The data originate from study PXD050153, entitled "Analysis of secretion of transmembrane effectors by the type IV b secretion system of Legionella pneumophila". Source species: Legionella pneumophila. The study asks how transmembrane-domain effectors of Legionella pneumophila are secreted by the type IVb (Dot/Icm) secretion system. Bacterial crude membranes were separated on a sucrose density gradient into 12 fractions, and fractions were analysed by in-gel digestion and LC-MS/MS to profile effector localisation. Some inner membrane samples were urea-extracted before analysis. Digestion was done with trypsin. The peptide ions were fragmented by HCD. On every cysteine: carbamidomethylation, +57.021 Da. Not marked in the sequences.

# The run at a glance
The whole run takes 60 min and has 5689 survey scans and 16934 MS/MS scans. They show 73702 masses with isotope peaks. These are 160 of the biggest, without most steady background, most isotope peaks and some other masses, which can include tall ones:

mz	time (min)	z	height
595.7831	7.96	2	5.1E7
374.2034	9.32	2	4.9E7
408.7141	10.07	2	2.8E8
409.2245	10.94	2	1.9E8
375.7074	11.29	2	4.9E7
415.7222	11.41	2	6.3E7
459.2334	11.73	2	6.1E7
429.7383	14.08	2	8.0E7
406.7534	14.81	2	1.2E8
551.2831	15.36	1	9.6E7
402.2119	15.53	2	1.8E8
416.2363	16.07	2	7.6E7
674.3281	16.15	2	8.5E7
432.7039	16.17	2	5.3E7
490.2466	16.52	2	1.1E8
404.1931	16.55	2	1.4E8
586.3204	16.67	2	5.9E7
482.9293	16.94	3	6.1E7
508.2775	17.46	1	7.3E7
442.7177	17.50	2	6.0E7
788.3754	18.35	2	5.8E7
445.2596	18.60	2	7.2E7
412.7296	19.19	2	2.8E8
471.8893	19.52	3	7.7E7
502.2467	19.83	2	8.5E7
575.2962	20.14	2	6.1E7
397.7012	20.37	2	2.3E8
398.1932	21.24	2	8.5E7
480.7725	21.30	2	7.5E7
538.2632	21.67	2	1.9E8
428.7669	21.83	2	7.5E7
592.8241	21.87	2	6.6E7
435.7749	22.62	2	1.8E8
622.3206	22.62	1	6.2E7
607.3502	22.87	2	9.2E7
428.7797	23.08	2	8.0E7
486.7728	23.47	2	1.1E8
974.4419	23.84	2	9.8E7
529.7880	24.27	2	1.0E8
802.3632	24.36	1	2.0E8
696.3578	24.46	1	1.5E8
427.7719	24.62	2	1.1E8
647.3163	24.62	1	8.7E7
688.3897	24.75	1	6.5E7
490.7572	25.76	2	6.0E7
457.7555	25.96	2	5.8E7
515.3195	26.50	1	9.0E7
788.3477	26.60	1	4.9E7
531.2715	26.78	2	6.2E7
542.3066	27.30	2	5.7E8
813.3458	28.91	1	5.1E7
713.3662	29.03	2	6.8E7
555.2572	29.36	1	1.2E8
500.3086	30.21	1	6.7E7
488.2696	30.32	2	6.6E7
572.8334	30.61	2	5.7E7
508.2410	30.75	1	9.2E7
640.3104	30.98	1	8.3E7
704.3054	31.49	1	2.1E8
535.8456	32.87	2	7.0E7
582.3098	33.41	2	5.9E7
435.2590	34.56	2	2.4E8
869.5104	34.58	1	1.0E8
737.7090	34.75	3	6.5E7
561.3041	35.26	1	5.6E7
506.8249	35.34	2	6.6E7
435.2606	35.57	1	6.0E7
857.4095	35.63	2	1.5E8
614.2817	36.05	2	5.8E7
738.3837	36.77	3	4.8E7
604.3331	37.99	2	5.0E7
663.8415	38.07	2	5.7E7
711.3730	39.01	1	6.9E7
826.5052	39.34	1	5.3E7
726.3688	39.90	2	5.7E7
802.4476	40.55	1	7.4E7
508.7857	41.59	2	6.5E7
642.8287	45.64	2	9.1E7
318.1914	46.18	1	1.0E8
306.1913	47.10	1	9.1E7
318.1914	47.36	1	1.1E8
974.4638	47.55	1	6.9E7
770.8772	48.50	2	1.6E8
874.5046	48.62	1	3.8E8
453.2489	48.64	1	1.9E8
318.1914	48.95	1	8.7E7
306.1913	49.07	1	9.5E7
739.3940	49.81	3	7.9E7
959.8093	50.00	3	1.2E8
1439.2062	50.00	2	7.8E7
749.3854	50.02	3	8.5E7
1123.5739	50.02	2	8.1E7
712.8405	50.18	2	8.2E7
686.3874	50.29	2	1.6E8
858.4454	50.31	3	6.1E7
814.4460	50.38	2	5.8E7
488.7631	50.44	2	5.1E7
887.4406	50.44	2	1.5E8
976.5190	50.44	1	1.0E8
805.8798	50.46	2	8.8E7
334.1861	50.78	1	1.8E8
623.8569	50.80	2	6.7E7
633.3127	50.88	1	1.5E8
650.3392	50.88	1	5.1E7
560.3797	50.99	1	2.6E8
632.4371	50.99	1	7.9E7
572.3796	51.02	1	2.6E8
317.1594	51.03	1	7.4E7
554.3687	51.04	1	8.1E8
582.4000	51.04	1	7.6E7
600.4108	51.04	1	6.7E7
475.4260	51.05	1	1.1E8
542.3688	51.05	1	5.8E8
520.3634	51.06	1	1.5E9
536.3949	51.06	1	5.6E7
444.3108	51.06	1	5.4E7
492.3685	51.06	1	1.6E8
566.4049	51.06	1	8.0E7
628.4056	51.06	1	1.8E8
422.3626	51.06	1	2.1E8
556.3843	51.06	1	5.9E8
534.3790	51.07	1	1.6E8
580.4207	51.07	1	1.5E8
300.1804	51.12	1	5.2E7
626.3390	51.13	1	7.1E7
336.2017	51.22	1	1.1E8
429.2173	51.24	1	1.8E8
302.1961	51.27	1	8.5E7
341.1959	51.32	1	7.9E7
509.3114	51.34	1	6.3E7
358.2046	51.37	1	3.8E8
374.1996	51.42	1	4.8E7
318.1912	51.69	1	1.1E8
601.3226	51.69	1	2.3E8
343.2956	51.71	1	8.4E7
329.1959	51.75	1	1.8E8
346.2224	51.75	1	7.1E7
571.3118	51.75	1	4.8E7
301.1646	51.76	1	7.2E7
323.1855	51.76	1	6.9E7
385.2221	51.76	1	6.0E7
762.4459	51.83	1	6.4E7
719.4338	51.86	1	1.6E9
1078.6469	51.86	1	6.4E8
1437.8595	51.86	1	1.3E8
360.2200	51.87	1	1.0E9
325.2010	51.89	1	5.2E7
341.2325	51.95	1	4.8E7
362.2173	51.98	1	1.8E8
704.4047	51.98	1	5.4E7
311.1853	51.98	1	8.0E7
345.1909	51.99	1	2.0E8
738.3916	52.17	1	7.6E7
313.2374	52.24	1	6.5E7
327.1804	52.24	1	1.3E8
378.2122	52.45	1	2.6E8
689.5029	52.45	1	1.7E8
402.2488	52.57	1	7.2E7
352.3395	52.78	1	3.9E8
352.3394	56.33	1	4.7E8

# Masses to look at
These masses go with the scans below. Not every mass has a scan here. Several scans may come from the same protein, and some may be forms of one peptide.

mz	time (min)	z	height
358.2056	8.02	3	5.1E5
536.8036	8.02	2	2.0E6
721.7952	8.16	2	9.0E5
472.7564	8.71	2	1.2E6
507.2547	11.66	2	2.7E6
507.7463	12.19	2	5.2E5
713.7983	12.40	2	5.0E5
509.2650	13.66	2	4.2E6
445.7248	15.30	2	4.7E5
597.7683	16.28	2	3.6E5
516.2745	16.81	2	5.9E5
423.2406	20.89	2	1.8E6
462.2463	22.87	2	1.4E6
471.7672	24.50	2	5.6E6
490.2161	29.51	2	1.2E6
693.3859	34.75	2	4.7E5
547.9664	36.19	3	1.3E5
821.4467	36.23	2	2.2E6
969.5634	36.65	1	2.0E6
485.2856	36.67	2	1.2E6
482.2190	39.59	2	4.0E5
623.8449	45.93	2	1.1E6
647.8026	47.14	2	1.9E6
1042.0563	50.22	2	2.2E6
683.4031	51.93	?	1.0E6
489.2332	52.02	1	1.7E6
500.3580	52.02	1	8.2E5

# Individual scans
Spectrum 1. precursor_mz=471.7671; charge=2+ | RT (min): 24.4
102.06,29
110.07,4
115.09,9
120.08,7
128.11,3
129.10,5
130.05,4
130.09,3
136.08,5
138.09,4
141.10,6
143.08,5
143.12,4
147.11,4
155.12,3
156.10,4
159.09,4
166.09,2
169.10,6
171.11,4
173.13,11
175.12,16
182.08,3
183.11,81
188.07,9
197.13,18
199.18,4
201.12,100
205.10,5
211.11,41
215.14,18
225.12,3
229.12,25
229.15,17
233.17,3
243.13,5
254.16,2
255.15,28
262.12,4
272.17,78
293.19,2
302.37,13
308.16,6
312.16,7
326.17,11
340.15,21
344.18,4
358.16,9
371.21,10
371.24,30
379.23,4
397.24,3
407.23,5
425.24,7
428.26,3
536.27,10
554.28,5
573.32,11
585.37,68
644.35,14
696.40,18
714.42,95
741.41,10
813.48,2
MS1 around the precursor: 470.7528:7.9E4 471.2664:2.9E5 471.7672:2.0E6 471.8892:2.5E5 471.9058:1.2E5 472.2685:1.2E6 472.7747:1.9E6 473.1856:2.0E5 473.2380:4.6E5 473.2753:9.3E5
Rank 1: EVEITVPR (high, 99%)
From: Chaperone protein DnaJ (dnaJ, P50025)
Peaks accounted for:
102.06,29 = a1
110.07,4 = n/a
115.09,9 = n/a
120.08,7 = n/a
128.11,3 = n/a
129.10,5 = n/a
130.05,4 = n/a
130.09,3 = n/a
136.08,5 = n/a
138.09,4 = n/a
141.10,6 = n/a
143.08,5 = n/a
143.12,4 = n/a
147.11,4 = n/a
155.12,3 = n/a
156.10,4 = n/a
159.09,4 = n/a
166.09,2 = n/a
169.10,6 = n/a
171.11,4 = n/a
173.13,11 = n/a
175.12,16 = y1
182.08,3 = n/a
183.11,81 = n/a
188.07,9 = n/a
197.13,18 = VP internal
199.18,4 = n/a
201.12,100 = a2
205.10,5 = n/a
211.11,41 = b2-H2O
215.14,18 = IT internal
225.12,3 = EI-H2O internal
229.12,25 = b2
229.15,17 = n/a
233.17,3 = n/a
243.13,5 = EI internal
254.16,2 = y2-H2O
255.15,28 = y2-NH3
262.12,4 = n/a
272.17,78 = y2
293.19,2 = y5++
302.37,13 = n/a
308.16,6 = n/a
312.16,7 = n/a
326.17,11 = EIT-H2O internal
340.15,21 = b3-H2O
344.18,4 = EIT internal
358.16,9 = b3
371.21,10 = n/a
371.24,30 = y3
379.23,4 = n/a
397.24,3 = n/a
407.23,5 = n/a
425.24,7 = n/a
428.26,3 = n/a
536.27,10 = n/a
554.28,5 = b5-H2O
573.32,11 = n/a
585.37,68 = y5
644.35,14 = n/a
696.40,18 = y6-H2O
714.42,95 = y6
741.41,10 = n/a
813.48,2 = y7

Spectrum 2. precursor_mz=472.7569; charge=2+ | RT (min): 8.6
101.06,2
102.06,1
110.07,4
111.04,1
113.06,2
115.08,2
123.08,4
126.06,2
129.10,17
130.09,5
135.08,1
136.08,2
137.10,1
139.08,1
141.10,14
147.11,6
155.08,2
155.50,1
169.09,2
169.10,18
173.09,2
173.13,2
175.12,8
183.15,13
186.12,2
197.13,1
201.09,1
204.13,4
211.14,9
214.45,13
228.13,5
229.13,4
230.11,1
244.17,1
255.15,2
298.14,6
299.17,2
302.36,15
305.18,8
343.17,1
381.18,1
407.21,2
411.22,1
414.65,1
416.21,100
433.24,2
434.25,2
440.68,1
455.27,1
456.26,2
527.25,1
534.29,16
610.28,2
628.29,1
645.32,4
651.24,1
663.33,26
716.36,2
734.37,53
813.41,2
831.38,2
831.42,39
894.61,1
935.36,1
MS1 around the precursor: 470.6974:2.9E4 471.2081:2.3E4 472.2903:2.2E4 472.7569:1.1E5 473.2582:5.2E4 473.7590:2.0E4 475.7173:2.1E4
Rank 1: IPAETQTGK (high, 99%)
From: Chaperone protein DnaJ (dnaJ, P50025)
Peaks accounted for:
101.06,2 = n/a
102.06,1 = imm E
110.07,4 = n/a
111.04,1 = n/a
113.06,2 = n/a
115.08,2 = n/a
123.08,4 = n/a
126.06,2 = n/a
129.10,17 = y1-H2O
130.09,5 = y1-NH3
135.08,1 = n/a
136.08,2 = n/a
137.10,1 = n/a
139.08,1 = n/a
141.10,14 = PA-CO internal
147.11,6 = y1
155.08,2 = n/a
155.50,1 = n/a
169.09,2 = n/a
169.10,18 = PA internal
173.09,2 = AE-CO internal
173.13,2 = n/a
175.12,8 = n/a
183.15,13 = a2
186.12,2 = y2-H2O
197.13,1 = n/a
201.09,1 = AE internal
204.13,4 = y2
211.14,9 = b2
214.45,13 = n/a
228.13,5 = n/a
229.13,4 = n/a
230.11,1 = TQ internal
244.17,1 = n/a
255.15,2 = n/a
298.14,6 = PAE internal
299.17,2 = n/a
302.36,15 = n/a
305.18,8 = y3
343.17,1 = n/a
381.18,1 = n/a
407.21,2 = y8-H2O++
411.22,1 = b4
414.65,1 = n/a
416.21,100 = y8++
433.24,2 = y4
434.25,2 = n/a
440.68,1 = n/a
455.27,1 = n/a
456.26,2 = n/a
527.25,1 = PAETQ internal
534.29,16 = y5
610.28,2 = n/a
628.29,1 = PAETQT internal
645.32,4 = y6-H2O
651.24,1 = n/a
663.33,26 = y6
716.36,2 = y7-H2O
734.37,53 = y7
813.41,2 = y8-H2O
831.38,2 = n/a
831.42,39 = y8
894.61,1 = n/a
935.36,1 = n/a

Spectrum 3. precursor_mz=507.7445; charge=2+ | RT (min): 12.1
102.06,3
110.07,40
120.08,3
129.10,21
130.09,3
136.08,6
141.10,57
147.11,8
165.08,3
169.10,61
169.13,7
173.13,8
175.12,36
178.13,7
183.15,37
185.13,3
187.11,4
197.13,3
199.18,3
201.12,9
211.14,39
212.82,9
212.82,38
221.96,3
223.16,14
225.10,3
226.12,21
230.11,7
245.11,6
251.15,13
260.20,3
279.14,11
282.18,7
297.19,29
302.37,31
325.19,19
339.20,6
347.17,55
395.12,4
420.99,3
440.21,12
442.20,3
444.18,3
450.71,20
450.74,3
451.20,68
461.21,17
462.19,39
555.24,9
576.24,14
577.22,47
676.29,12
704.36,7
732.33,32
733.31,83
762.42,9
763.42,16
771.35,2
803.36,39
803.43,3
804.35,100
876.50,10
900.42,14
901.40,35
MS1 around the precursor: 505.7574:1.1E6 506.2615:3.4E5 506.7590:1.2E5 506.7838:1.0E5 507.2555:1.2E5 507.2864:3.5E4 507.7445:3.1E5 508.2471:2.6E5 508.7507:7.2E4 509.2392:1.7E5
Rank 1: IPAGVDN[Deamidated]GDR (fairly high, 90%)
From: Chaperone protein DnaJ (dnaJ, P50025)
Peaks accounted for:
102.06,3 = n/a
110.07,40 = n/a
120.08,3 = n/a
129.10,21 = n/a
130.09,3 = n/a
136.08,6 = n/a
141.10,57 = PA-CO internal
147.11,8 = n/a
165.08,3 = n/a
169.10,61 = PA internal
169.13,7 = n/a
173.13,8 = n/a
175.12,36 = y1
178.13,7 = n/a
183.15,37 = a2
185.13,3 = n/a
187.11,4 = n/a
197.13,3 = n/a
199.18,3 = n/a
201.12,9 = n/a
211.14,39 = b2
212.82,9 = n/a
212.82,38 = n/a
221.96,3 = n/a
223.16,14 = n/a
225.10,3 = n/a
226.12,21 = PAG internal
230.11,7 = n/a
245.11,6 = n/a
251.15,13 = n/a
260.20,3 = n/a
279.14,11 = n/a
282.18,7 = b3
297.19,29 = n/a
302.37,31 = n/a
325.19,19 = PAGV internal
339.20,6 = b4
347.17,55 = y3
395.12,4 = n/a
420.99,3 = n/a
440.21,12 = PAGVD internal
442.20,3 = y9-H2O++
444.18,3 = y4-H2O
450.71,20 = n/a
450.74,3 = n/a
451.20,68 = y9++
461.21,17 = n/a
462.19,39 = y4
555.24,9 = PAGVDN[Deamidated] internal
576.24,14 = n/a
577.22,47 = y5
676.29,12 = y6
704.36,7 = n/a
732.33,32 = n/a
733.31,83 = y7
762.42,9 = n/a
763.42,16 = n/a
771.35,2 = n/a
803.36,39 = n/a
803.43,3 = n/a
804.35,100 = y8
876.50,10 = n/a
900.42,14 = n/a
901.40,35 = y9

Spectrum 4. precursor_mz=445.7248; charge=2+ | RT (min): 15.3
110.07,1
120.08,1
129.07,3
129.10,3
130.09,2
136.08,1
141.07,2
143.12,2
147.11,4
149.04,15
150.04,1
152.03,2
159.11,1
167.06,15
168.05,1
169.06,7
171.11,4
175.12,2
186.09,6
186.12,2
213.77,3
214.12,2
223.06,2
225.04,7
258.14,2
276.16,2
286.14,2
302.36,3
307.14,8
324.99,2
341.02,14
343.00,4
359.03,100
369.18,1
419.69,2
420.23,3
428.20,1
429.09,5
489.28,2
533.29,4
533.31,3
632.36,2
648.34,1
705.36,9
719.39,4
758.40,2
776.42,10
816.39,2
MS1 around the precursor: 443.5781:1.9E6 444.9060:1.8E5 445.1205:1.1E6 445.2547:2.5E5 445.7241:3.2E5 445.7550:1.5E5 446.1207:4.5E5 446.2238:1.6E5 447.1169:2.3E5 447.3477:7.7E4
Rank 1: GQGDLLCK (high, 99%)
From: Chaperone protein DnaJ (dnaJ, P50025)
Peaks accounted for:
110.07,1 = n/a
120.08,1 = n/a
129.07,3 = n/a
129.10,3 = y1-H2O
130.09,2 = y1-NH3
136.08,1 = n/a
141.07,2 = n/a
143.12,2 = n/a
147.11,4 = y1
149.04,15 = n/a
150.04,1 = n/a
152.03,2 = n/a
159.11,1 = n/a
167.06,15 = n/a
168.05,1 = n/a
169.06,7 = b2-NH3
171.11,4 = n/a
175.12,2 = n/a
186.09,6 = b2
186.12,2 = n/a
213.77,3 = n/a
214.12,2 = n/a
223.06,2 = n/a
225.04,7 = n/a
258.14,2 = n/a
276.16,2 = n/a
286.14,2 = n/a
302.36,3 = n/a
307.14,8 = y2
324.99,2 = n/a
341.02,14 = n/a
343.00,4 = n/a
359.03,100 = n/a
369.18,1 = n/a
419.69,2 = n/a
420.23,3 = y3
428.20,1 = n/a
429.09,5 = n/a
489.28,2 = n/a
533.29,4 = n/a
533.31,3 = y4
632.36,2 = n/a
648.34,1 = y5
705.36,9 = y6
719.39,4 = n/a
758.40,2 = n/a
776.42,10 = n/a
816.39,2 = y7-NH3

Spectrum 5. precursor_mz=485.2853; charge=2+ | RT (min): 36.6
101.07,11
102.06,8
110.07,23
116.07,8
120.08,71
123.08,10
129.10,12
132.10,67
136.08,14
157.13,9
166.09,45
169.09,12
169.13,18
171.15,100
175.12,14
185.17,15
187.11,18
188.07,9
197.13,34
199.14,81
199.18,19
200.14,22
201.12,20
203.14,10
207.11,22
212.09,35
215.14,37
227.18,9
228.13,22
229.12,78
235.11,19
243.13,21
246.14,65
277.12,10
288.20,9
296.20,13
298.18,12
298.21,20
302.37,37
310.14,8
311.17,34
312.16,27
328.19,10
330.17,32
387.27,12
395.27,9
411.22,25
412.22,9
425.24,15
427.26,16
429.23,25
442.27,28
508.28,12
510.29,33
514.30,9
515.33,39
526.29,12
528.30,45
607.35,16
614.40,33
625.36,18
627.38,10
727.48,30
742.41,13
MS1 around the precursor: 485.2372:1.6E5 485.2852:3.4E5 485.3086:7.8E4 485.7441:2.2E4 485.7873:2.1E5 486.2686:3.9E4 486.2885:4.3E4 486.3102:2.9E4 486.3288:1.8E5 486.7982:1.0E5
Rank 1: VVVETPVNL (high, 99%)
From: Chaperone protein DnaJ (dnaJ, P50025)
Peaks accounted for:
101.07,11 = n/a
102.06,8 = imm E
110.07,23 = n/a
116.07,8 = n/a
120.08,71 = n/a
123.08,10 = n/a
129.10,12 = n/a
132.10,67 = y1
136.08,14 = n/a
157.13,9 = n/a
166.09,45 = n/a
169.09,12 = n/a
169.13,18 = n/a
171.15,100 = a2
175.12,14 = n/a
185.17,15 = n/a
187.11,18 = n/a
188.07,9 = n/a
197.13,34 = n/a
199.14,81 = b2
199.18,19 = n/a
200.14,22 = n/a
201.12,20 = n/a
203.14,10 = n/a
207.11,22 = n/a
212.09,35 = n/a
215.14,37 = n/a
227.18,9 = n/a
228.13,22 = y2-H2O
229.12,78 = y2-NH3
235.11,19 = n/a
243.13,21 = n/a
246.14,65 = y2
277.12,10 = n/a
288.20,9 = n/a
296.20,13 = n/a
298.18,12 = TPV internal
298.21,20 = b3
302.37,37 = n/a
310.14,8 = n/a
311.17,34 = PVN internal
312.16,27 = VET-H2O internal
328.19,10 = y3-NH3
330.17,32 = VET internal
387.27,12 = n/a
395.27,9 = n/a
411.22,25 = n/a
412.22,9 = TPVN internal
425.24,15 = y4-NH3
427.26,16 = b4
429.23,25 = VVET internal
442.27,28 = y4
508.28,12 = n/a
510.29,33 = b5-H2O
514.30,9 = n/a
515.33,39 = n/a
526.29,12 = y5-NH3
528.30,45 = b5
607.35,16 = b6-H2O
614.40,33 = n/a
625.36,18 = b6
627.38,10 = n/a
727.48,30 = n/a
742.41,13 = n/a

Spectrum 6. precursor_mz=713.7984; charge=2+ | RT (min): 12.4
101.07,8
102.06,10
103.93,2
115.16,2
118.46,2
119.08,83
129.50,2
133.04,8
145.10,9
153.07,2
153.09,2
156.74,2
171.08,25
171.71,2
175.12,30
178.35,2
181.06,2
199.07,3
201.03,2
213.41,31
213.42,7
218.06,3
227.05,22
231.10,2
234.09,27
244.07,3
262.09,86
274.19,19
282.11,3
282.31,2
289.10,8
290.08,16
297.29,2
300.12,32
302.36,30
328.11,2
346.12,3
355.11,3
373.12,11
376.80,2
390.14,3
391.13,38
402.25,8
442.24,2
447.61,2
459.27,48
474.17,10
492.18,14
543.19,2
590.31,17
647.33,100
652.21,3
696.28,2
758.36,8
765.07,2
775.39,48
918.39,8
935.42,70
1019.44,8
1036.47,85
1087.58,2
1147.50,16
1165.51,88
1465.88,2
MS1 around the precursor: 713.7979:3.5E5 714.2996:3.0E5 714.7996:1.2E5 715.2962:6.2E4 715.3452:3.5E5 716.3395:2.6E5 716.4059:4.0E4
Rank 1: TCETCQGMGQVR (high, 99%)
From: Chaperone protein DnaJ (dnaJ, P50025)
Peaks accounted for:
101.07,8 = imm Q
102.06,10 = imm E
103.93,2 = n/a
115.16,2 = n/a
118.46,2 = n/a
119.08,83 = n/a
129.50,2 = n/a
133.04,8 = imm C(cam)
145.10,9 = n/a
153.07,2 = n/a
153.09,2 = n/a
156.74,2 = n/a
171.08,25 = n/a
171.71,2 = n/a
175.12,30 = y1
178.35,2 = n/a
181.06,2 = n/a
199.07,3 = n/a
201.03,2 = n/a
213.41,31 = n/a
213.42,7 = n/a
218.06,3 = n/a
227.05,22 = n/a
231.10,2 = ET internal
234.09,27 = a2
244.07,3 = b2-H2O
262.09,86 = b2
274.19,19 = y2
282.11,3 = n/a
282.31,2 = n/a
289.10,8 = CQ internal
290.08,16 = CE internal
297.29,2 = n/a
300.12,32 = n/a
302.36,30 = n/a
328.11,2 = n/a
346.12,3 = CQG internal
355.11,3 = n/a
373.12,11 = b3-H2O
376.80,2 = n/a
390.14,3 = TCQ internal
391.13,38 = b3
402.25,8 = y3
442.24,2 = y4-NH3
447.61,2 = n/a
459.27,48 = y4
474.17,10 = b4-H2O
492.18,14 = b4
543.19,2 = n/a
590.31,17 = y5
647.33,100 = y6
652.21,3 = b5
696.28,2 = n/a
758.36,8 = y7-NH3
765.07,2 = n/a
775.39,48 = y7
918.39,8 = y8-NH3
935.42,70 = y8
1019.44,8 = y9-NH3
1036.47,85 = y9
1087.58,2 = n/a
1147.50,16 = y10-H2O
1165.51,88 = y10
1465.88,2 = n/a

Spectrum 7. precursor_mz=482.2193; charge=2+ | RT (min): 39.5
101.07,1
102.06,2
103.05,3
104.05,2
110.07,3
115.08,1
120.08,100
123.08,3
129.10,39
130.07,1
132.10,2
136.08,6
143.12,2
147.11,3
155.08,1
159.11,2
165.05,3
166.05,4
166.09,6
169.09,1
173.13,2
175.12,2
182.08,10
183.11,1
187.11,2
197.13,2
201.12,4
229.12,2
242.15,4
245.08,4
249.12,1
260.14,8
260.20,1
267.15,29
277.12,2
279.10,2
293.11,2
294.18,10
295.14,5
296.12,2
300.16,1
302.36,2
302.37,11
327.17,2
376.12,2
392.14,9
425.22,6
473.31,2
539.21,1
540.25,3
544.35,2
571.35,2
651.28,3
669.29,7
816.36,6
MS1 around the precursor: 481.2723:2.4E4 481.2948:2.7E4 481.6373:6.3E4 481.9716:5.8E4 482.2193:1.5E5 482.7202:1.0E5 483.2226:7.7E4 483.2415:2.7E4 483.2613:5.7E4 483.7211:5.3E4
Rank 1: FFEDMKF (high, 99%)
From: Chaperone protein DnaJ (dnaJ, P50025)
Peaks accounted for:
101.07,1 = n/a
102.06,2 = imm E
103.05,3 = n/a
104.05,2 = imm M
110.07,3 = n/a
115.08,1 = n/a
120.08,100 = imm F
123.08,3 = n/a
129.10,39 = n/a
130.07,1 = n/a
132.10,2 = n/a
136.08,6 = n/a
143.12,2 = n/a
147.11,3 = n/a
155.08,1 = n/a
159.11,2 = n/a
165.05,3 = n/a
166.05,4 = n/a
166.09,6 = y1
169.09,1 = n/a
173.13,2 = n/a
175.12,2 = n/a
182.08,10 = n/a
183.11,1 = n/a
187.11,2 = n/a
197.13,2 = n/a
201.12,4 = n/a
229.12,2 = n/a
242.15,4 = n/a
245.08,4 = ED internal
249.12,1 = FE-CO internal
260.14,8 = MK internal
260.20,1 = n/a
267.15,29 = a2
277.12,2 = FE internal
279.10,2 = n/a
293.11,2 = n/a
294.18,10 = y2
295.14,5 = b2
296.12,2 = n/a
300.16,1 = n/a
302.36,2 = n/a
302.37,11 = n/a
327.17,2 = n/a
376.12,2 = EDM internal
392.14,9 = FED internal
425.22,6 = y3
473.31,2 = n/a
539.21,1 = b4
540.25,3 = y4
544.35,2 = n/a
571.35,2 = n/a
651.28,3 = y5-H2O
669.29,7 = y5
816.36,6 = y6

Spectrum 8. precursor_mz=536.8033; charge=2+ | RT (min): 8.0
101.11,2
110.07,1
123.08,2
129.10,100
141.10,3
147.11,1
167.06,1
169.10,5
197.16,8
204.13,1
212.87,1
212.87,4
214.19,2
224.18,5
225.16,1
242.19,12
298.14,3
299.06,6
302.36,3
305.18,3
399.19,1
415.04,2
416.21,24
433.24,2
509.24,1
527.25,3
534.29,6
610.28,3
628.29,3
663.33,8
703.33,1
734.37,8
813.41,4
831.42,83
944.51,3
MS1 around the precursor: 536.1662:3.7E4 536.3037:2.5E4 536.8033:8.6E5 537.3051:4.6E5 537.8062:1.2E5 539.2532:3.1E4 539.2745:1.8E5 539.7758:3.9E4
Relative to scan 2, this peptide measures about 128.09 Da heavier. Shared peaks include scan 2's y2, y3, y4, y5, y6, y7, y8 and y8++.
Rank 1: KIPAETQTGK (high, 99%)
From: Chaperone protein DnaJ (dnaJ, P50025)
Peaks accounted for:
101.11,2 = a1
110.07,1 = n/a
123.08,2 = n/a
129.10,100 = y1-H2O
141.10,3 = PA-CO internal
147.11,1 = y1
167.06,1 = n/a
169.10,5 = PA internal
197.16,8 = n/a
204.13,1 = y2
212.87,1 = n/a
212.87,4 = n/a
214.19,2 = a2
224.18,5 = b2-H2O
225.16,1 = b2-NH3
242.19,12 = b2
298.14,3 = PAE internal
299.06,6 = n/a
302.36,3 = n/a
305.18,3 = y3
399.19,1 = PAET internal
415.04,2 = n/a
416.21,24 = y8++
433.24,2 = y4
509.24,1 = n/a
527.25,3 = PAETQ internal
534.29,6 = y5
610.28,3 = n/a
628.29,3 = PAETQT internal
663.33,8 = y6
703.33,1 = n/a
734.37,8 = y7
813.41,4 = y8-H2O
831.42,83 = y8
944.51,3 = y9

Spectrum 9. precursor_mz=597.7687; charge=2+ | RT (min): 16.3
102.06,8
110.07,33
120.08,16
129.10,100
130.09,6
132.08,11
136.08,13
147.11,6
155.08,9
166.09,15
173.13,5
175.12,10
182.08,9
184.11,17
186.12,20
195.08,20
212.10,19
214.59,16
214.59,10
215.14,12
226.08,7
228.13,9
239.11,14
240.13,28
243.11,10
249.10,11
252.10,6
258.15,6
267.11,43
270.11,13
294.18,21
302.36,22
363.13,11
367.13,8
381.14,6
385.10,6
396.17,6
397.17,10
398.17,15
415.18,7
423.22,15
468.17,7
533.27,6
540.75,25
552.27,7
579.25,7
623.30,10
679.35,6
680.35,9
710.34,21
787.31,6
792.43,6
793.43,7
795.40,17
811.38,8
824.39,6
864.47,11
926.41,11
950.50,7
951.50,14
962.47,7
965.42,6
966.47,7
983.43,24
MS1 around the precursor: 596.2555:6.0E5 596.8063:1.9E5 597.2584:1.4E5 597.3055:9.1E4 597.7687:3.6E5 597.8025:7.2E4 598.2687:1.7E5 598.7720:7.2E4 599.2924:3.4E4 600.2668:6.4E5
Rank 1: NPGDTSAEEKF (high, 99%)
From: Chaperone protein DnaJ (dnaJ, P50025)
Peaks accounted for:
102.06,8 = imm E
110.07,33 = n/a
120.08,16 = imm F
129.10,100 = n/a
130.09,6 = n/a
132.08,11 = n/a
136.08,13 = n/a
147.11,6 = n/a
155.08,9 = n/a
166.09,15 = y1
173.13,5 = n/a
175.12,10 = n/a
182.08,9 = n/a
184.11,17 = a2
186.12,20 = n/a
195.08,20 = b2-NH3
212.10,19 = b2
214.59,16 = n/a
214.59,10 = n/a
215.14,12 = n/a
226.08,7 = n/a
228.13,9 = n/a
239.11,14 = n/a
240.13,28 = n/a
243.11,10 = n/a
249.10,11 = n/a
252.10,6 = b3-NH3
258.15,6 = n/a
267.11,43 = n/a
270.11,13 = PGD internal
294.18,21 = y2
302.36,22 = n/a
363.13,11 = n/a
367.13,8 = b4-NH3
381.14,6 = n/a
385.10,6 = n/a
396.17,6 = n/a
397.17,10 = n/a
398.17,15 = n/a
415.18,7 = n/a
423.22,15 = y3
468.17,7 = b5-NH3
533.27,6 = n/a
540.75,25 = y10++
552.27,7 = y4
579.25,7 = n/a
623.30,10 = y5
679.35,6 = n/a
680.35,9 = n/a
710.34,21 = y6
787.31,6 = n/a
792.43,6 = n/a
793.43,7 = n/a
795.40,17 = n/a
811.38,8 = y7
824.39,6 = n/a
864.47,11 = n/a
926.41,11 = y8
950.50,7 = n/a
951.50,14 = n/a
962.47,7 = n/a
965.42,6 = y9-H2O
966.47,7 = n/a
983.43,24 = y9

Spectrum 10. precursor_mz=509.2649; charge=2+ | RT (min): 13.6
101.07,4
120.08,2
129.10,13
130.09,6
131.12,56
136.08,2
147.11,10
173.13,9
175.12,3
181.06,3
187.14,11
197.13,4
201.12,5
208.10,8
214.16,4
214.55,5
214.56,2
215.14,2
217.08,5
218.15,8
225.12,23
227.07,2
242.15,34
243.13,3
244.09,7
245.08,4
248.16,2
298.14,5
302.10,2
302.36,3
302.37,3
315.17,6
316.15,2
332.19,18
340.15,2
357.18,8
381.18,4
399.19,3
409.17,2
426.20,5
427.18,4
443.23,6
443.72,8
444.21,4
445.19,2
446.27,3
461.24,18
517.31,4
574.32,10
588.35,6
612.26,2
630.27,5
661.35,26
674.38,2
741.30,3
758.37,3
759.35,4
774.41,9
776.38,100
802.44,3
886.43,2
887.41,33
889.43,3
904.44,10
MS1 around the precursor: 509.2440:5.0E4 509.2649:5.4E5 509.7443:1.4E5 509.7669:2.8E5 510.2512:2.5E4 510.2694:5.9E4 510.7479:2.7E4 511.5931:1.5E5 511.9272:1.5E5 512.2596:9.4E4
Rank 1: LQDSLENAK (high, 99%)
From: Chaperone protein DnaJ (dnaJ, P50025)
Peaks accounted for:
101.07,4 = imm Q
120.08,2 = n/a
129.10,13 = y1-H2O
130.09,6 = y1-NH3
131.12,56 = n/a
136.08,2 = n/a
147.11,10 = y1
173.13,9 = n/a
175.12,3 = n/a
181.06,3 = n/a
187.14,11 = n/a
197.13,4 = n/a
201.12,5 = y2-NH3
208.10,8 = n/a
214.16,4 = a2
214.55,5 = n/a
214.56,2 = n/a
215.14,2 = LE-CO internal
217.08,5 = n/a
218.15,8 = y2
225.12,23 = b2-NH3
227.07,2 = n/a
242.15,34 = b2
243.13,3 = LE internal
244.09,7 = QD internal
245.08,4 = n/a
248.16,2 = n/a
298.14,5 = DSL-H2O internal
302.10,2 = n/a
302.36,3 = n/a
302.37,3 = n/a
315.17,6 = y3-NH3
316.15,2 = DSL internal
332.19,18 = y3
340.15,2 = b3-NH3
357.18,8 = b3
381.18,4 = n/a
399.19,3 = n/a
409.17,2 = n/a
426.20,5 = b4-H2O
427.18,4 = b4-NH3
443.23,6 = y4-H2O
443.72,8 = y8-H2O++
444.21,4 = b4
445.19,2 = DSLE internal
446.27,3 = n/a
461.24,18 = y4
517.31,4 = n/a
574.32,10 = y5
588.35,6 = n/a
612.26,2 = n/a
630.27,5 = n/a
661.35,26 = y6
674.38,2 = n/a
741.30,3 = n/a
758.37,3 = y7-H2O
759.35,4 = y7-NH3
774.41,9 = n/a
776.38,100 = y7
802.44,3 = n/a
886.43,2 = y8-H2O
887.41,33 = y8-NH3
889.43,3 = n/a
904.44,10 = y8

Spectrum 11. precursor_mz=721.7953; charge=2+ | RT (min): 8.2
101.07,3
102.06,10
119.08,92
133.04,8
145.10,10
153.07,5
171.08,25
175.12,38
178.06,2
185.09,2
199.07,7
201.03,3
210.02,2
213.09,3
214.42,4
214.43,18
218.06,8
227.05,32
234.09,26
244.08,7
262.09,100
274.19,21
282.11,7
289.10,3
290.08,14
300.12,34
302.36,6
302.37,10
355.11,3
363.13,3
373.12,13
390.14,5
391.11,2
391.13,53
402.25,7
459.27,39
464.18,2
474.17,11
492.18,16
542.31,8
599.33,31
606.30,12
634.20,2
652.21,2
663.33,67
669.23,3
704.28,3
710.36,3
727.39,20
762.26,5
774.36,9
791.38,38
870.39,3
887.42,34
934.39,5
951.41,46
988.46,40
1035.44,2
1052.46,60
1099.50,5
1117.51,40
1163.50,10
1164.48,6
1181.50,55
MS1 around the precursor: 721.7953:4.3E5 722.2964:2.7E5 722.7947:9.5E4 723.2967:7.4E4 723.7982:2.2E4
Relative to scan 6, this peptide measures about 15.99 Da heavier. Recurring here: scan 6's b2, b3, b4, b5, y1, y2, y3 and y4. Moved by the same mass: that scan's y5 to 606.30, y6 to 663.33, y7 to 791.38, y8 to 951.41, y9 to 1052.46.
Rank 1: TCETCQGM[Oxidation]GQVR (high, 99%)
From: Chaperone protein DnaJ (dnaJ, P50025)
Peaks accounted for:
101.07,3 = imm Q
102.06,10 = imm E
119.08,92 = n/a
133.04,8 = imm C(cam)
145.10,10 = n/a
153.07,5 = n/a
171.08,25 = n/a
175.12,38 = y1
178.06,2 = n/a
185.09,2 = n/a
199.07,7 = n/a
201.03,3 = n/a
210.02,2 = n/a
213.09,3 = n/a
214.42,4 = n/a
214.43,18 = n/a
218.06,8 = n/a
227.05,32 = n/a
234.09,26 = a2
244.08,7 = b2-H2O
262.09,100 = b2
274.19,21 = y2
282.11,7 = n/a
289.10,3 = CQ internal
290.08,14 = CE internal
300.12,34 = n/a
302.36,6 = n/a
302.37,10 = n/a
355.11,3 = n/a
363.13,3 = a3
373.12,13 = b3-H2O
390.14,5 = TCQ internal
391.11,2 = n/a
391.13,53 = b3
402.25,7 = y3
459.27,39 = y4
464.18,2 = a4
474.17,11 = b4-H2O
492.18,16 = b4
542.31,8 = y5-CH4SO
599.33,31 = y6-CH4SO
606.30,12 = y5
634.20,2 = b5-H2O
652.21,2 = b5
663.33,67 = y6
669.23,3 = n/a
704.28,3 = n/a
710.36,3 = n/a
727.39,20 = y7-CH4SO
762.26,5 = b6-H2O
774.36,9 = y7-NH3
791.38,38 = y7
870.39,3 = n/a
887.42,34 = y8-CH4SO
934.39,5 = y8-NH3
951.41,46 = y8
988.46,40 = y9-CH4SO
1035.44,2 = y9-NH3
1052.46,60 = y9
1099.50,5 = n/a
1117.51,40 = y10-CH4SO
1163.50,10 = y10-H2O
1164.48,6 = y10-NH3
1181.50,55 = y10

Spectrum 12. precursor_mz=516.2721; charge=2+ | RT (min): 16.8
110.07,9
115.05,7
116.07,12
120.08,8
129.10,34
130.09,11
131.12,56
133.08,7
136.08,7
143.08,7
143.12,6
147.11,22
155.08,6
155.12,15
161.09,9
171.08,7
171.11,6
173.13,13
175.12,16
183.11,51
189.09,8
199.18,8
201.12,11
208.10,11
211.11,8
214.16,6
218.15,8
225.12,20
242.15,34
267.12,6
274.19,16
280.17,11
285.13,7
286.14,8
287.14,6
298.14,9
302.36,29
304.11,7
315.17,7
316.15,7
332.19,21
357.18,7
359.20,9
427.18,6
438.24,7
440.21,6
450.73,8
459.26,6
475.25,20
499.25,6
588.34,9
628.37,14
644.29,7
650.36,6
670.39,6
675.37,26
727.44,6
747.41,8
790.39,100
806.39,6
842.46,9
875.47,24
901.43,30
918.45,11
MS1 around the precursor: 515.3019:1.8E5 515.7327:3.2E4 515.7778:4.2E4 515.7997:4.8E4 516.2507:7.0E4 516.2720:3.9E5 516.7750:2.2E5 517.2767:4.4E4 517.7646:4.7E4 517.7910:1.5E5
Against scan 10, this peptide measures about 14.01 Da heavier. Shared peaks include that scan's b2, b3, y1, y2 and y3. Shifted by that mass: that scan's y4 to 475.25, y5 to 588.34, y6 to 675.37, y7 to 790.39, y8 to 918.45.
Rank 1: LQDSLE[Methyl]NAK (fairly high, 90%)
From: Chaperone protein DnaJ (dnaJ, P50025)
Peaks accounted for:
110.07,9 = n/a
115.05,7 = n/a
116.07,12 = n/a
120.08,8 = n/a
129.10,34 = y1-H2O
130.09,11 = y1-NH3
131.12,56 = n/a
133.08,7 = n/a
136.08,7 = n/a
143.08,7 = n/a
143.12,6 = n/a
147.11,22 = y1
155.08,6 = n/a
155.12,15 = n/a
161.09,9 = n/a
171.08,7 = n/a
171.11,6 = n/a
173.13,13 = n/a
175.12,16 = n/a
183.11,51 = n/a
189.09,8 = n/a
199.18,8 = n/a
201.12,11 = y2-NH3
208.10,11 = n/a
211.11,8 = n/a
214.16,6 = a2
218.15,8 = y2
225.12,20 = b2-NH3
242.15,34 = b2
267.12,6 = n/a
274.19,16 = n/a
280.17,11 = n/a
285.13,7 = n/a
286.14,8 = n/a
287.14,6 = n/a
298.14,9 = DSL-H2O internal
302.36,29 = n/a
304.11,7 = n/a
315.17,7 = y3-NH3
316.15,7 = DSL internal
332.19,21 = y3
357.18,7 = b3
359.20,9 = n/a
427.18,6 = b4-NH3
438.24,7 = n/a
440.21,6 = n/a
450.73,8 = y8-H2O++
459.26,6 = n/a
475.25,20 = y4
499.25,6 = n/a
588.34,9 = y5
628.37,14 = n/a
644.29,7 = n/a
650.36,6 = n/a
670.39,6 = n/a
675.37,26 = y6
727.44,6 = n/a
747.41,8 = n/a
790.39,100 = y7
806.39,6 = n/a
842.46,9 = n/a
875.47,24 = n/a
901.43,30 = y8-NH3
918.45,11 = y8

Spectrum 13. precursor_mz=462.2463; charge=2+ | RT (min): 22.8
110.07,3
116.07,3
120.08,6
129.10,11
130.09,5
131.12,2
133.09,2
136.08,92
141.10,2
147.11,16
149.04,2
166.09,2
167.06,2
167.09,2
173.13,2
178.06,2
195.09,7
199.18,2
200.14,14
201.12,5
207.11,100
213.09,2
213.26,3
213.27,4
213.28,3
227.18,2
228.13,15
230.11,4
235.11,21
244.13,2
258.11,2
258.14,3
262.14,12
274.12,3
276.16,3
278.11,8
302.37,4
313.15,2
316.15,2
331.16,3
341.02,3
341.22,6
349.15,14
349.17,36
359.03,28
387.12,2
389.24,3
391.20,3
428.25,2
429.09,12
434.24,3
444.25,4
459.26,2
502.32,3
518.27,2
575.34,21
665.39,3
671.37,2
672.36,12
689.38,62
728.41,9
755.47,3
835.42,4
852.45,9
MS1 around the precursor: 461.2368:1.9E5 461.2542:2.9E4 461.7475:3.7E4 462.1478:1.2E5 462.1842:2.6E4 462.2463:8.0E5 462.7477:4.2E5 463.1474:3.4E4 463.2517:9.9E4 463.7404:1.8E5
Rank 1: AYNILSDK (fairly high, 95%)
From: Chaperone protein DnaJ (dnaJ, P50025)
Peaks accounted for:
110.07,3 = n/a
116.07,3 = n/a
120.08,6 = n/a
129.10,11 = y1-H2O
130.09,5 = y1-NH3
131.12,2 = n/a
133.09,2 = n/a
136.08,92 = imm Y
141.10,2 = n/a
147.11,16 = y1
149.04,2 = n/a
166.09,2 = n/a
167.06,2 = n/a
167.09,2 = n/a
173.13,2 = LS-CO internal
178.06,2 = n/a
195.09,7 = n/a
199.18,2 = IL-CO internal
200.14,14 = NI-CO internal
201.12,5 = LS internal
207.11,100 = a2
213.09,2 = n/a
213.26,3 = n/a
213.27,4 = n/a
213.28,3 = n/a
227.18,2 = IL internal
228.13,15 = NI internal
230.11,4 = n/a
235.11,21 = b2
244.13,2 = y2-H2O
258.11,2 = n/a
258.14,3 = n/a
262.14,12 = y2
274.12,3 = n/a
276.16,3 = n/a
278.11,8 = YN internal
302.37,4 = n/a
313.15,2 = n/a
316.15,2 = LSD internal
331.16,3 = y3-H2O
341.02,3 = n/a
341.22,6 = NIL internal
349.15,14 = b3
349.17,36 = y3
359.03,28 = n/a
387.12,2 = n/a
389.24,3 = n/a
391.20,3 = YNI internal
428.25,2 = NILS internal
429.09,12 = n/a
434.24,3 = n/a
444.25,4 = y4-H2O
459.26,2 = n/a
502.32,3 = n/a
518.27,2 = n/a
575.34,21 = y5
665.39,3 = n/a
671.37,2 = y6-H2O
672.36,12 = y6-NH3
689.38,62 = y6
728.41,9 = n/a
755.47,3 = n/a
835.42,4 = y7-NH3
852.45,9 = y7

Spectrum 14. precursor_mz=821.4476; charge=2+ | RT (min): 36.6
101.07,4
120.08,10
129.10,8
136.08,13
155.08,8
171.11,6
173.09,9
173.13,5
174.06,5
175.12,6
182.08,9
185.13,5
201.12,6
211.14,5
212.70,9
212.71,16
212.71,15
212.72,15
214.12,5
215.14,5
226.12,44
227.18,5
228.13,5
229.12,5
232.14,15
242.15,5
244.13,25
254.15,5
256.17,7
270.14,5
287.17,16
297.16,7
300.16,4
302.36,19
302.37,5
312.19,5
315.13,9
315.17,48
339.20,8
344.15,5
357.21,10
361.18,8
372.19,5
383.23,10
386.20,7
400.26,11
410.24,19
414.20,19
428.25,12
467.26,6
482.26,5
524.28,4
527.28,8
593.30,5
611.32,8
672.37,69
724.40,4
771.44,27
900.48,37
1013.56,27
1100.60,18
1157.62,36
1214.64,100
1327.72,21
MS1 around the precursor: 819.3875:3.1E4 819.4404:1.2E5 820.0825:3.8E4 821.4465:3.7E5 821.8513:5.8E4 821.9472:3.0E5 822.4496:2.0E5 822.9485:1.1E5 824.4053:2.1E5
Rank 1: ATAALGGSIEVPTLEGR (high, 99%)
From: Chaperone protein DnaJ (dnaJ, P50025)
Peaks accounted for:
101.07,4 = n/a
120.08,10 = n/a
129.10,8 = n/a
136.08,13 = n/a
155.08,8 = b2-H2O
171.11,6 = LG internal
173.09,9 = b2
173.13,5 = SI-CO internal
174.06,5 = n/a
175.12,6 = y1
182.08,9 = n/a
185.13,5 = AL internal
201.12,6 = SI internal
211.14,5 = n/a
212.70,9 = n/a
212.71,16 = n/a
212.71,15 = n/a
212.72,15 = n/a
214.12,5 = n/a
215.14,5 = TL internal
226.12,44 = b3-H2O
227.18,5 = n/a
228.13,5 = LGG internal
229.12,5 = EV internal
232.14,15 = y2
242.15,5 = ALG internal
244.13,25 = b3
254.15,5 = n/a
256.17,7 = AAL internal
270.14,5 = n/a
287.17,16 = a4
297.16,7 = b4-H2O
300.16,4 = LEG internal
302.36,19 = n/a
302.37,5 = n/a
312.19,5 = PTL internal
315.13,9 = n/a
315.17,48 = b4
339.20,8 = n/a
344.15,5 = n/a
357.21,10 = TAAL internal
361.18,8 = y3
372.19,5 = n/a
383.23,10 = n/a
386.20,7 = n/a
400.26,11 = a5
410.24,19 = b5-H2O
414.20,19 = n/a
428.25,12 = b5
467.26,6 = b6-H2O
482.26,5 = n/a
524.28,4 = b7-H2O
527.28,8 = n/a
593.30,5 = n/a
611.32,8 = b8-H2O
672.37,69 = y6
724.40,4 = b9-H2O
771.44,27 = y7
900.48,37 = y8
1013.56,27 = y9
1100.60,18 = y10
1157.62,36 = y11
1214.64,100 = y12
1327.72,21 = y13

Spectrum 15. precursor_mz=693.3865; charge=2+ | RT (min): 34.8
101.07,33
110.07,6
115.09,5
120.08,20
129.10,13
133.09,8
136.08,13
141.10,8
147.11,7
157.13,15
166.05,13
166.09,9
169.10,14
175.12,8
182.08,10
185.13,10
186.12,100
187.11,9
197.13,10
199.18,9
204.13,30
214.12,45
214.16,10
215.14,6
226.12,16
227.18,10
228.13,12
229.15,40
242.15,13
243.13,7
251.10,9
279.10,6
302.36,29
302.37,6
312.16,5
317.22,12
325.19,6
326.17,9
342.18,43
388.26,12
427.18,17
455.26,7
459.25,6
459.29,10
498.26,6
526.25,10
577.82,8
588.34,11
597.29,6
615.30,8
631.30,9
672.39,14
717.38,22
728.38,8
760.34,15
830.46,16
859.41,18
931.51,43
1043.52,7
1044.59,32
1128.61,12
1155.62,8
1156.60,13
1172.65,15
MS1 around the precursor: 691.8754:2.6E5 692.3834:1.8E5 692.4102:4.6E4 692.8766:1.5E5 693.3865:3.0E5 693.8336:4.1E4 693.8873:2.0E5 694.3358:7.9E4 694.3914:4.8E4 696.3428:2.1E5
Rank 1: NVQLTLEEAAIGK (high, 99%)
From: Chaperone protein DnaJ (dnaJ, P50025)
Peaks accounted for:
101.07,33 = imm Q
110.07,6 = n/a
115.09,5 = n/a
120.08,20 = n/a
129.10,13 = y1-H2O
133.09,8 = n/a
136.08,13 = n/a
141.10,8 = n/a
147.11,7 = y1
157.13,15 = AI-CO internal
166.05,13 = n/a
166.09,9 = n/a
169.10,14 = n/a
175.12,8 = n/a
182.08,10 = n/a
185.13,10 = AI internal
186.12,100 = a2
187.11,9 = y2-NH3
197.13,10 = LT-H2O internal
199.18,9 = n/a
204.13,30 = y2
214.12,45 = b2
214.16,10 = QL-CO internal
215.14,6 = LT internal
226.12,16 = n/a
227.18,10 = n/a
228.13,12 = VQ internal
229.15,40 = n/a
242.15,13 = QL internal
243.13,7 = LE internal
251.10,9 = n/a
279.10,6 = n/a
302.36,29 = n/a
302.37,6 = n/a
312.16,5 = n/a
317.22,12 = y3
325.19,6 = n/a
326.17,9 = n/a
342.18,43 = b3
388.26,12 = y4
427.18,17 = n/a
455.26,7 = b4
459.25,6 = n/a
459.29,10 = y5
498.26,6 = n/a
526.25,10 = n/a
577.82,8 = y11-H2O++
588.34,11 = y6
597.29,6 = n/a
615.30,8 = n/a
631.30,9 = n/a
672.39,14 = n/a
717.38,22 = y7
728.38,8 = n/a
760.34,15 = n/a
830.46,16 = y8
859.41,18 = n/a
931.51,43 = y9
1043.52,7 = n/a
1044.59,32 = y10
1128.61,12 = n/a
1155.62,8 = y11-NH3
1156.60,13 = n/a
1172.65,15 = y11

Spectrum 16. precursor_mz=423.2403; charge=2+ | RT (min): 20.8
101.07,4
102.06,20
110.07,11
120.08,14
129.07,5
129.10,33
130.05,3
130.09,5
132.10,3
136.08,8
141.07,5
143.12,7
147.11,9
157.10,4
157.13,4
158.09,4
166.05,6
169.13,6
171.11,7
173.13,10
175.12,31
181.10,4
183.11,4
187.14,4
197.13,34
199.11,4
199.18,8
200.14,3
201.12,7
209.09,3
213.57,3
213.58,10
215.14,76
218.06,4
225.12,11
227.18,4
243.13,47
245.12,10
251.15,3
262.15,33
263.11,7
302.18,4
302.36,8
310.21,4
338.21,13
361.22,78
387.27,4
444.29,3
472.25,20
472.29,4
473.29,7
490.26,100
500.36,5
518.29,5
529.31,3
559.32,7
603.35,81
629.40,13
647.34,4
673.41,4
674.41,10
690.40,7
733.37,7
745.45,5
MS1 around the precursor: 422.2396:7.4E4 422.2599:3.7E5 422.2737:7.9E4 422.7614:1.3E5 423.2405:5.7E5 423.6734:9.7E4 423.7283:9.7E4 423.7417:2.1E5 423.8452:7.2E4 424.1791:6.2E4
Rank 1: ELLEVSR (high, 99%)
From: Chaperone protein DnaJ (dnaJ, P50025)
Peaks accounted for:
101.07,4 = n/a
102.06,20 = a1
110.07,11 = n/a
120.08,14 = n/a
129.07,5 = n/a
129.10,33 = n/a
130.05,3 = n/a
130.09,5 = n/a
132.10,3 = n/a
136.08,8 = n/a
141.07,5 = n/a
143.12,7 = n/a
147.11,9 = n/a
157.10,4 = n/a
157.13,4 = n/a
158.09,4 = y1-NH3
166.05,6 = n/a
169.13,6 = n/a
171.11,7 = n/a
173.13,10 = n/a
175.12,31 = y1
181.10,4 = n/a
183.11,4 = n/a
187.14,4 = n/a
197.13,34 = n/a
199.11,4 = n/a
199.18,8 = LL-CO internal
200.14,3 = n/a
201.12,7 = n/a
209.09,3 = n/a
213.57,3 = n/a
213.58,10 = n/a
215.14,76 = a2
218.06,4 = n/a
225.12,11 = b2-H2O
227.18,4 = LL internal
243.13,47 = b2
245.12,10 = y2-NH3
251.15,3 = n/a
262.15,33 = y2
263.11,7 = n/a
302.18,4 = y5++
302.36,8 = n/a
310.21,4 = n/a
338.21,13 = b3-H2O
361.22,78 = y3
387.27,4 = n/a
444.29,3 = n/a
472.25,20 = y4-H2O
472.29,4 = n/a
473.29,7 = n/a
490.26,100 = y4
500.36,5 = n/a
518.29,5 = n/a
529.31,3 = n/a
559.32,7 = n/a
603.35,81 = y5
629.40,13 = n/a
647.34,4 = n/a
673.41,4 = n/a
674.41,10 = n/a
690.40,7 = n/a
733.37,7 = n/a
745.45,5 = n/a

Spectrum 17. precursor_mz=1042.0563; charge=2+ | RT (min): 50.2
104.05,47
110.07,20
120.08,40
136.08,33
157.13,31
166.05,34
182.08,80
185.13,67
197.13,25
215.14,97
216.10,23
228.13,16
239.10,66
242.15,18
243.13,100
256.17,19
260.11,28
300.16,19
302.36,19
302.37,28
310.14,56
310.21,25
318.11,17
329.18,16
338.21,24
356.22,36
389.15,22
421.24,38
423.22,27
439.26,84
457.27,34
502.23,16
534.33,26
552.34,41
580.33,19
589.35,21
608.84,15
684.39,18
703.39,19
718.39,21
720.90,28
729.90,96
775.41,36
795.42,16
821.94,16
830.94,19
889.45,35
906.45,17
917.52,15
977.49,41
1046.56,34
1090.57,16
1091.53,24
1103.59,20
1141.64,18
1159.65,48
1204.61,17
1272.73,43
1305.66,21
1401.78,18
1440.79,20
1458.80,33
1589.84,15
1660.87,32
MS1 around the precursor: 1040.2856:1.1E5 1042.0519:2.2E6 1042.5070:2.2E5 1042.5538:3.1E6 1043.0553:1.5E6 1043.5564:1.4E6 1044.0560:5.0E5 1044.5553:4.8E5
Rank 1: unknown

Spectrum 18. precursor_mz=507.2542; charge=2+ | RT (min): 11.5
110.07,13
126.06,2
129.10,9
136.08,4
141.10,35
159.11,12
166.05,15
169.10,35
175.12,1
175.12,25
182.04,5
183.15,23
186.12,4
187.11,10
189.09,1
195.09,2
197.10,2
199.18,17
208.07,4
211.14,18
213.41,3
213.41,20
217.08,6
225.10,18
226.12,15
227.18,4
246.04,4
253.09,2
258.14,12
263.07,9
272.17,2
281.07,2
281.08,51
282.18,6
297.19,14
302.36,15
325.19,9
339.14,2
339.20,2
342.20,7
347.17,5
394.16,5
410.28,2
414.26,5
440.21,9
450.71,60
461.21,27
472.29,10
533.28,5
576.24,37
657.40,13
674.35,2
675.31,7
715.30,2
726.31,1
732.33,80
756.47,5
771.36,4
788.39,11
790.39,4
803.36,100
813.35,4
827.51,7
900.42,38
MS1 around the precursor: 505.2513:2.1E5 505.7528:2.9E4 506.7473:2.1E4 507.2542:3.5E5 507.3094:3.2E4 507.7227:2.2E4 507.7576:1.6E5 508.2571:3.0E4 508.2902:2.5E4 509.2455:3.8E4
Against scan 3, the neutral mass is about 0.98 Da lighter. Shared peaks include that scan's b2, b3, b4, y1 and y3. Shifted by that mass: scan 3's y4 to 461.21, y5 to 576.24, y6 to 675.31, y7 to 732.33, y8 to 803.36.
Rank 1: IPAGVDNGDR (high, 99%)
From: Chaperone protein DnaJ (dnaJ, P50025)
Peaks accounted for:
110.07,13 = n/a
126.06,2 = n/a
129.10,9 = n/a
136.08,4 = n/a
141.10,35 = PA-CO internal
159.11,12 = n/a
166.05,15 = n/a
169.10,35 = PA internal
175.12,1 = n/a
175.12,25 = y1
182.04,5 = n/a
183.15,23 = a2
186.12,4 = n/a
187.11,10 = n/a
189.09,1 = n/a
195.09,2 = n/a
197.10,2 = n/a
199.18,17 = n/a
208.07,4 = n/a
211.14,18 = b2
213.41,3 = n/a
213.41,20 = n/a
217.08,6 = n/a
225.10,18 = n/a
226.12,15 = PAG internal
227.18,4 = n/a
246.04,4 = n/a
253.09,2 = n/a
258.14,12 = n/a
263.07,9 = n/a
272.17,2 = n/a
281.07,2 = n/a
281.08,51 = n/a
282.18,6 = b3
297.19,14 = n/a
302.36,15 = n/a
325.19,9 = PAGV internal
339.14,2 = n/a
339.20,2 = b4
342.20,7 = n/a
347.17,5 = y3
394.16,5 = n/a
410.28,2 = n/a
414.26,5 = n/a
440.21,9 = PAGVD internal
450.71,60 = y9++
461.21,27 = y4
472.29,10 = n/a
533.28,5 = n/a
576.24,37 = y5
657.40,13 = n/a
674.35,2 = n/a
675.31,7 = y6
715.30,2 = y7-NH3
726.31,1 = n/a
732.33,80 = y7
756.47,5 = n/a
771.36,4 = n/a
788.39,11 = n/a
790.39,4 = n/a
803.36,100 = y8
813.35,4 = n/a
827.51,7 = n/a
900.42,38 = y9

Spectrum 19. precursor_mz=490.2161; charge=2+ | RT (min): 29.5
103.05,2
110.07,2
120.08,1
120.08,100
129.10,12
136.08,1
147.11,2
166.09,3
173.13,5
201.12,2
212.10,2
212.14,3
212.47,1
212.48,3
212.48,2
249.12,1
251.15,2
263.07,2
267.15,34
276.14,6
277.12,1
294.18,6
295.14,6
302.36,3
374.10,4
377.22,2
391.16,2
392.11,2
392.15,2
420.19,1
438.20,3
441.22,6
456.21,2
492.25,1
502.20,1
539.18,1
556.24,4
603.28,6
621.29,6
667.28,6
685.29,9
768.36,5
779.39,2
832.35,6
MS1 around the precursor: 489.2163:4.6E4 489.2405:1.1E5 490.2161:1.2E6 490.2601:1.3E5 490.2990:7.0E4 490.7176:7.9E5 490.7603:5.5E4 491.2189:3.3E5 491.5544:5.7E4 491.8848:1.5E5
Compared with scan 7, this peptide measures about 15.99 Da heavier. The peaks in common include scan 7's b2, y1 and y2. Moved by the same mass: that scan's y3 to 441.22, y4 to 556.24, y5 to 685.29, y6 to 832.35.
Rank 1: FFEDM[Oxidation]KF (high, 99%)
From: Chaperone protein DnaJ (dnaJ, P50025)
Peaks accounted for:
103.05,2 = n/a
110.07,2 = n/a
120.08,1 = n/a
120.08,100 = imm F
129.10,12 = n/a
136.08,1 = n/a
147.11,2 = n/a
166.09,3 = y1
173.13,5 = n/a
201.12,2 = n/a
212.10,2 = n/a
212.14,3 = n/a
212.47,1 = n/a
212.48,3 = n/a
212.48,2 = n/a
249.12,1 = FE-CO internal
251.15,2 = n/a
263.07,2 = DM[Oxidation] internal
267.15,34 = a2
276.14,6 = M[Oxidation]K internal
277.12,1 = FE internal
294.18,6 = y2
295.14,6 = b2
302.36,3 = n/a
374.10,4 = EDM[Oxidation]-H2O internal
377.22,2 = y3-CH4SO
391.16,2 = DM[Oxidation]K internal
392.11,2 = EDM[Oxidation] internal
392.15,2 = FED internal
420.19,1 = n/a
438.20,3 = n/a
441.22,6 = y3
456.21,2 = n/a
492.25,1 = y4-CH4SO
502.20,1 = n/a
539.18,1 = FEDM[Oxidation] internal
556.24,4 = y4
603.28,6 = n/a
621.29,6 = y5-CH4SO
667.28,6 = y5-H2O
685.29,9 = y5
768.36,5 = y6-CH4SO
779.39,2 = n/a
832.35,6 = y6

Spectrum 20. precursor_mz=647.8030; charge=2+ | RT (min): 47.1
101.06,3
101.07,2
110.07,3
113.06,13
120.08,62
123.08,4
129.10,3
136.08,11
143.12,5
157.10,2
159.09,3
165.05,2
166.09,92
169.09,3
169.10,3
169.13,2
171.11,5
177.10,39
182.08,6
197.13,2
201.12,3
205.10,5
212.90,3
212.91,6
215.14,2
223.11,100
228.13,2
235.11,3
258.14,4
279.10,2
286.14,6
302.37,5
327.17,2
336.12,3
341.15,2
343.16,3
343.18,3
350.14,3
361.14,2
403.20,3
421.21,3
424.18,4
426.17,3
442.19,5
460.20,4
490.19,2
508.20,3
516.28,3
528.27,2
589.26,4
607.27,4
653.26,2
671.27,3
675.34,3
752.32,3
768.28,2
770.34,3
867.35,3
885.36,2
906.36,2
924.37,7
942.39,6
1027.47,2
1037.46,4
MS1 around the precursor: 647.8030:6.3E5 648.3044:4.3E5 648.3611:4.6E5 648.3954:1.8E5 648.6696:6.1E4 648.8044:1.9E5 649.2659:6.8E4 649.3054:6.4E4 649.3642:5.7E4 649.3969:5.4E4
Rank 1: no confident match

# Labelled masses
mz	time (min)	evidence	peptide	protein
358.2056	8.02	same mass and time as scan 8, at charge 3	KIPAETQTGK	dnaJ
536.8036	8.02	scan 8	KIPAETQTGK	dnaJ
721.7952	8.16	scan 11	TCETCQGM[Oxidation]GQVR	dnaJ
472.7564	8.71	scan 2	IPAETQTGK	dnaJ
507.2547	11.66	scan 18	IPAGVDNGDR	dnaJ
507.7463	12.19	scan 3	IPAGVDN[Deamidated]GDR	dnaJ
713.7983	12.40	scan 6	TCETCQGMGQVR	dnaJ
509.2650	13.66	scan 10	LQDSLENAK	dnaJ
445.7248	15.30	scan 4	GQGDLLCK	dnaJ
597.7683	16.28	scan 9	NPGDTSAEEKF	dnaJ
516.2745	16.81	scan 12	LQDSLE[Methyl]NAK	dnaJ
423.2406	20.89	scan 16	ELLEVSR	dnaJ
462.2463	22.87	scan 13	AYNILSDK	dnaJ
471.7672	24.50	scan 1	EVEITVPR	dnaJ
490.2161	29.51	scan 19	FFEDM[Oxidation]KF	dnaJ
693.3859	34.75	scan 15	NVQLTLEEAAIGK	dnaJ
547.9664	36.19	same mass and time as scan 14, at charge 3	ATAALGGSIEVPTLEGR	dnaJ
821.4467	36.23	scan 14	ATAALGGSIEVPTLEGR	dnaJ
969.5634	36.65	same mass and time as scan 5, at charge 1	VVVETPVNL	dnaJ
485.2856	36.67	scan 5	VVVETPVNL	dnaJ
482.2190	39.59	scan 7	FFEDMKF	dnaJ
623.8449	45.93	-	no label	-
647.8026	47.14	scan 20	no label	-
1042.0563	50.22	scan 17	no label	-
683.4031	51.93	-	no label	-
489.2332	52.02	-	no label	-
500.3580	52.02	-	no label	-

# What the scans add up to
- Scans 1, 2, 3, 4, 5, 6, 7, 8, 9, 10, 11, 12, 13, 14, 15, 16, 18 and 19: 14 peptides of Chaperone protein DnaJ (dnaJ, P50025). These scans cover residues 8-14, 37-47, 53-60, 124-144, 164-175, 220-229, 276-292, 296-305, 321-337, 348-356 and 373-379 of its 379 residues.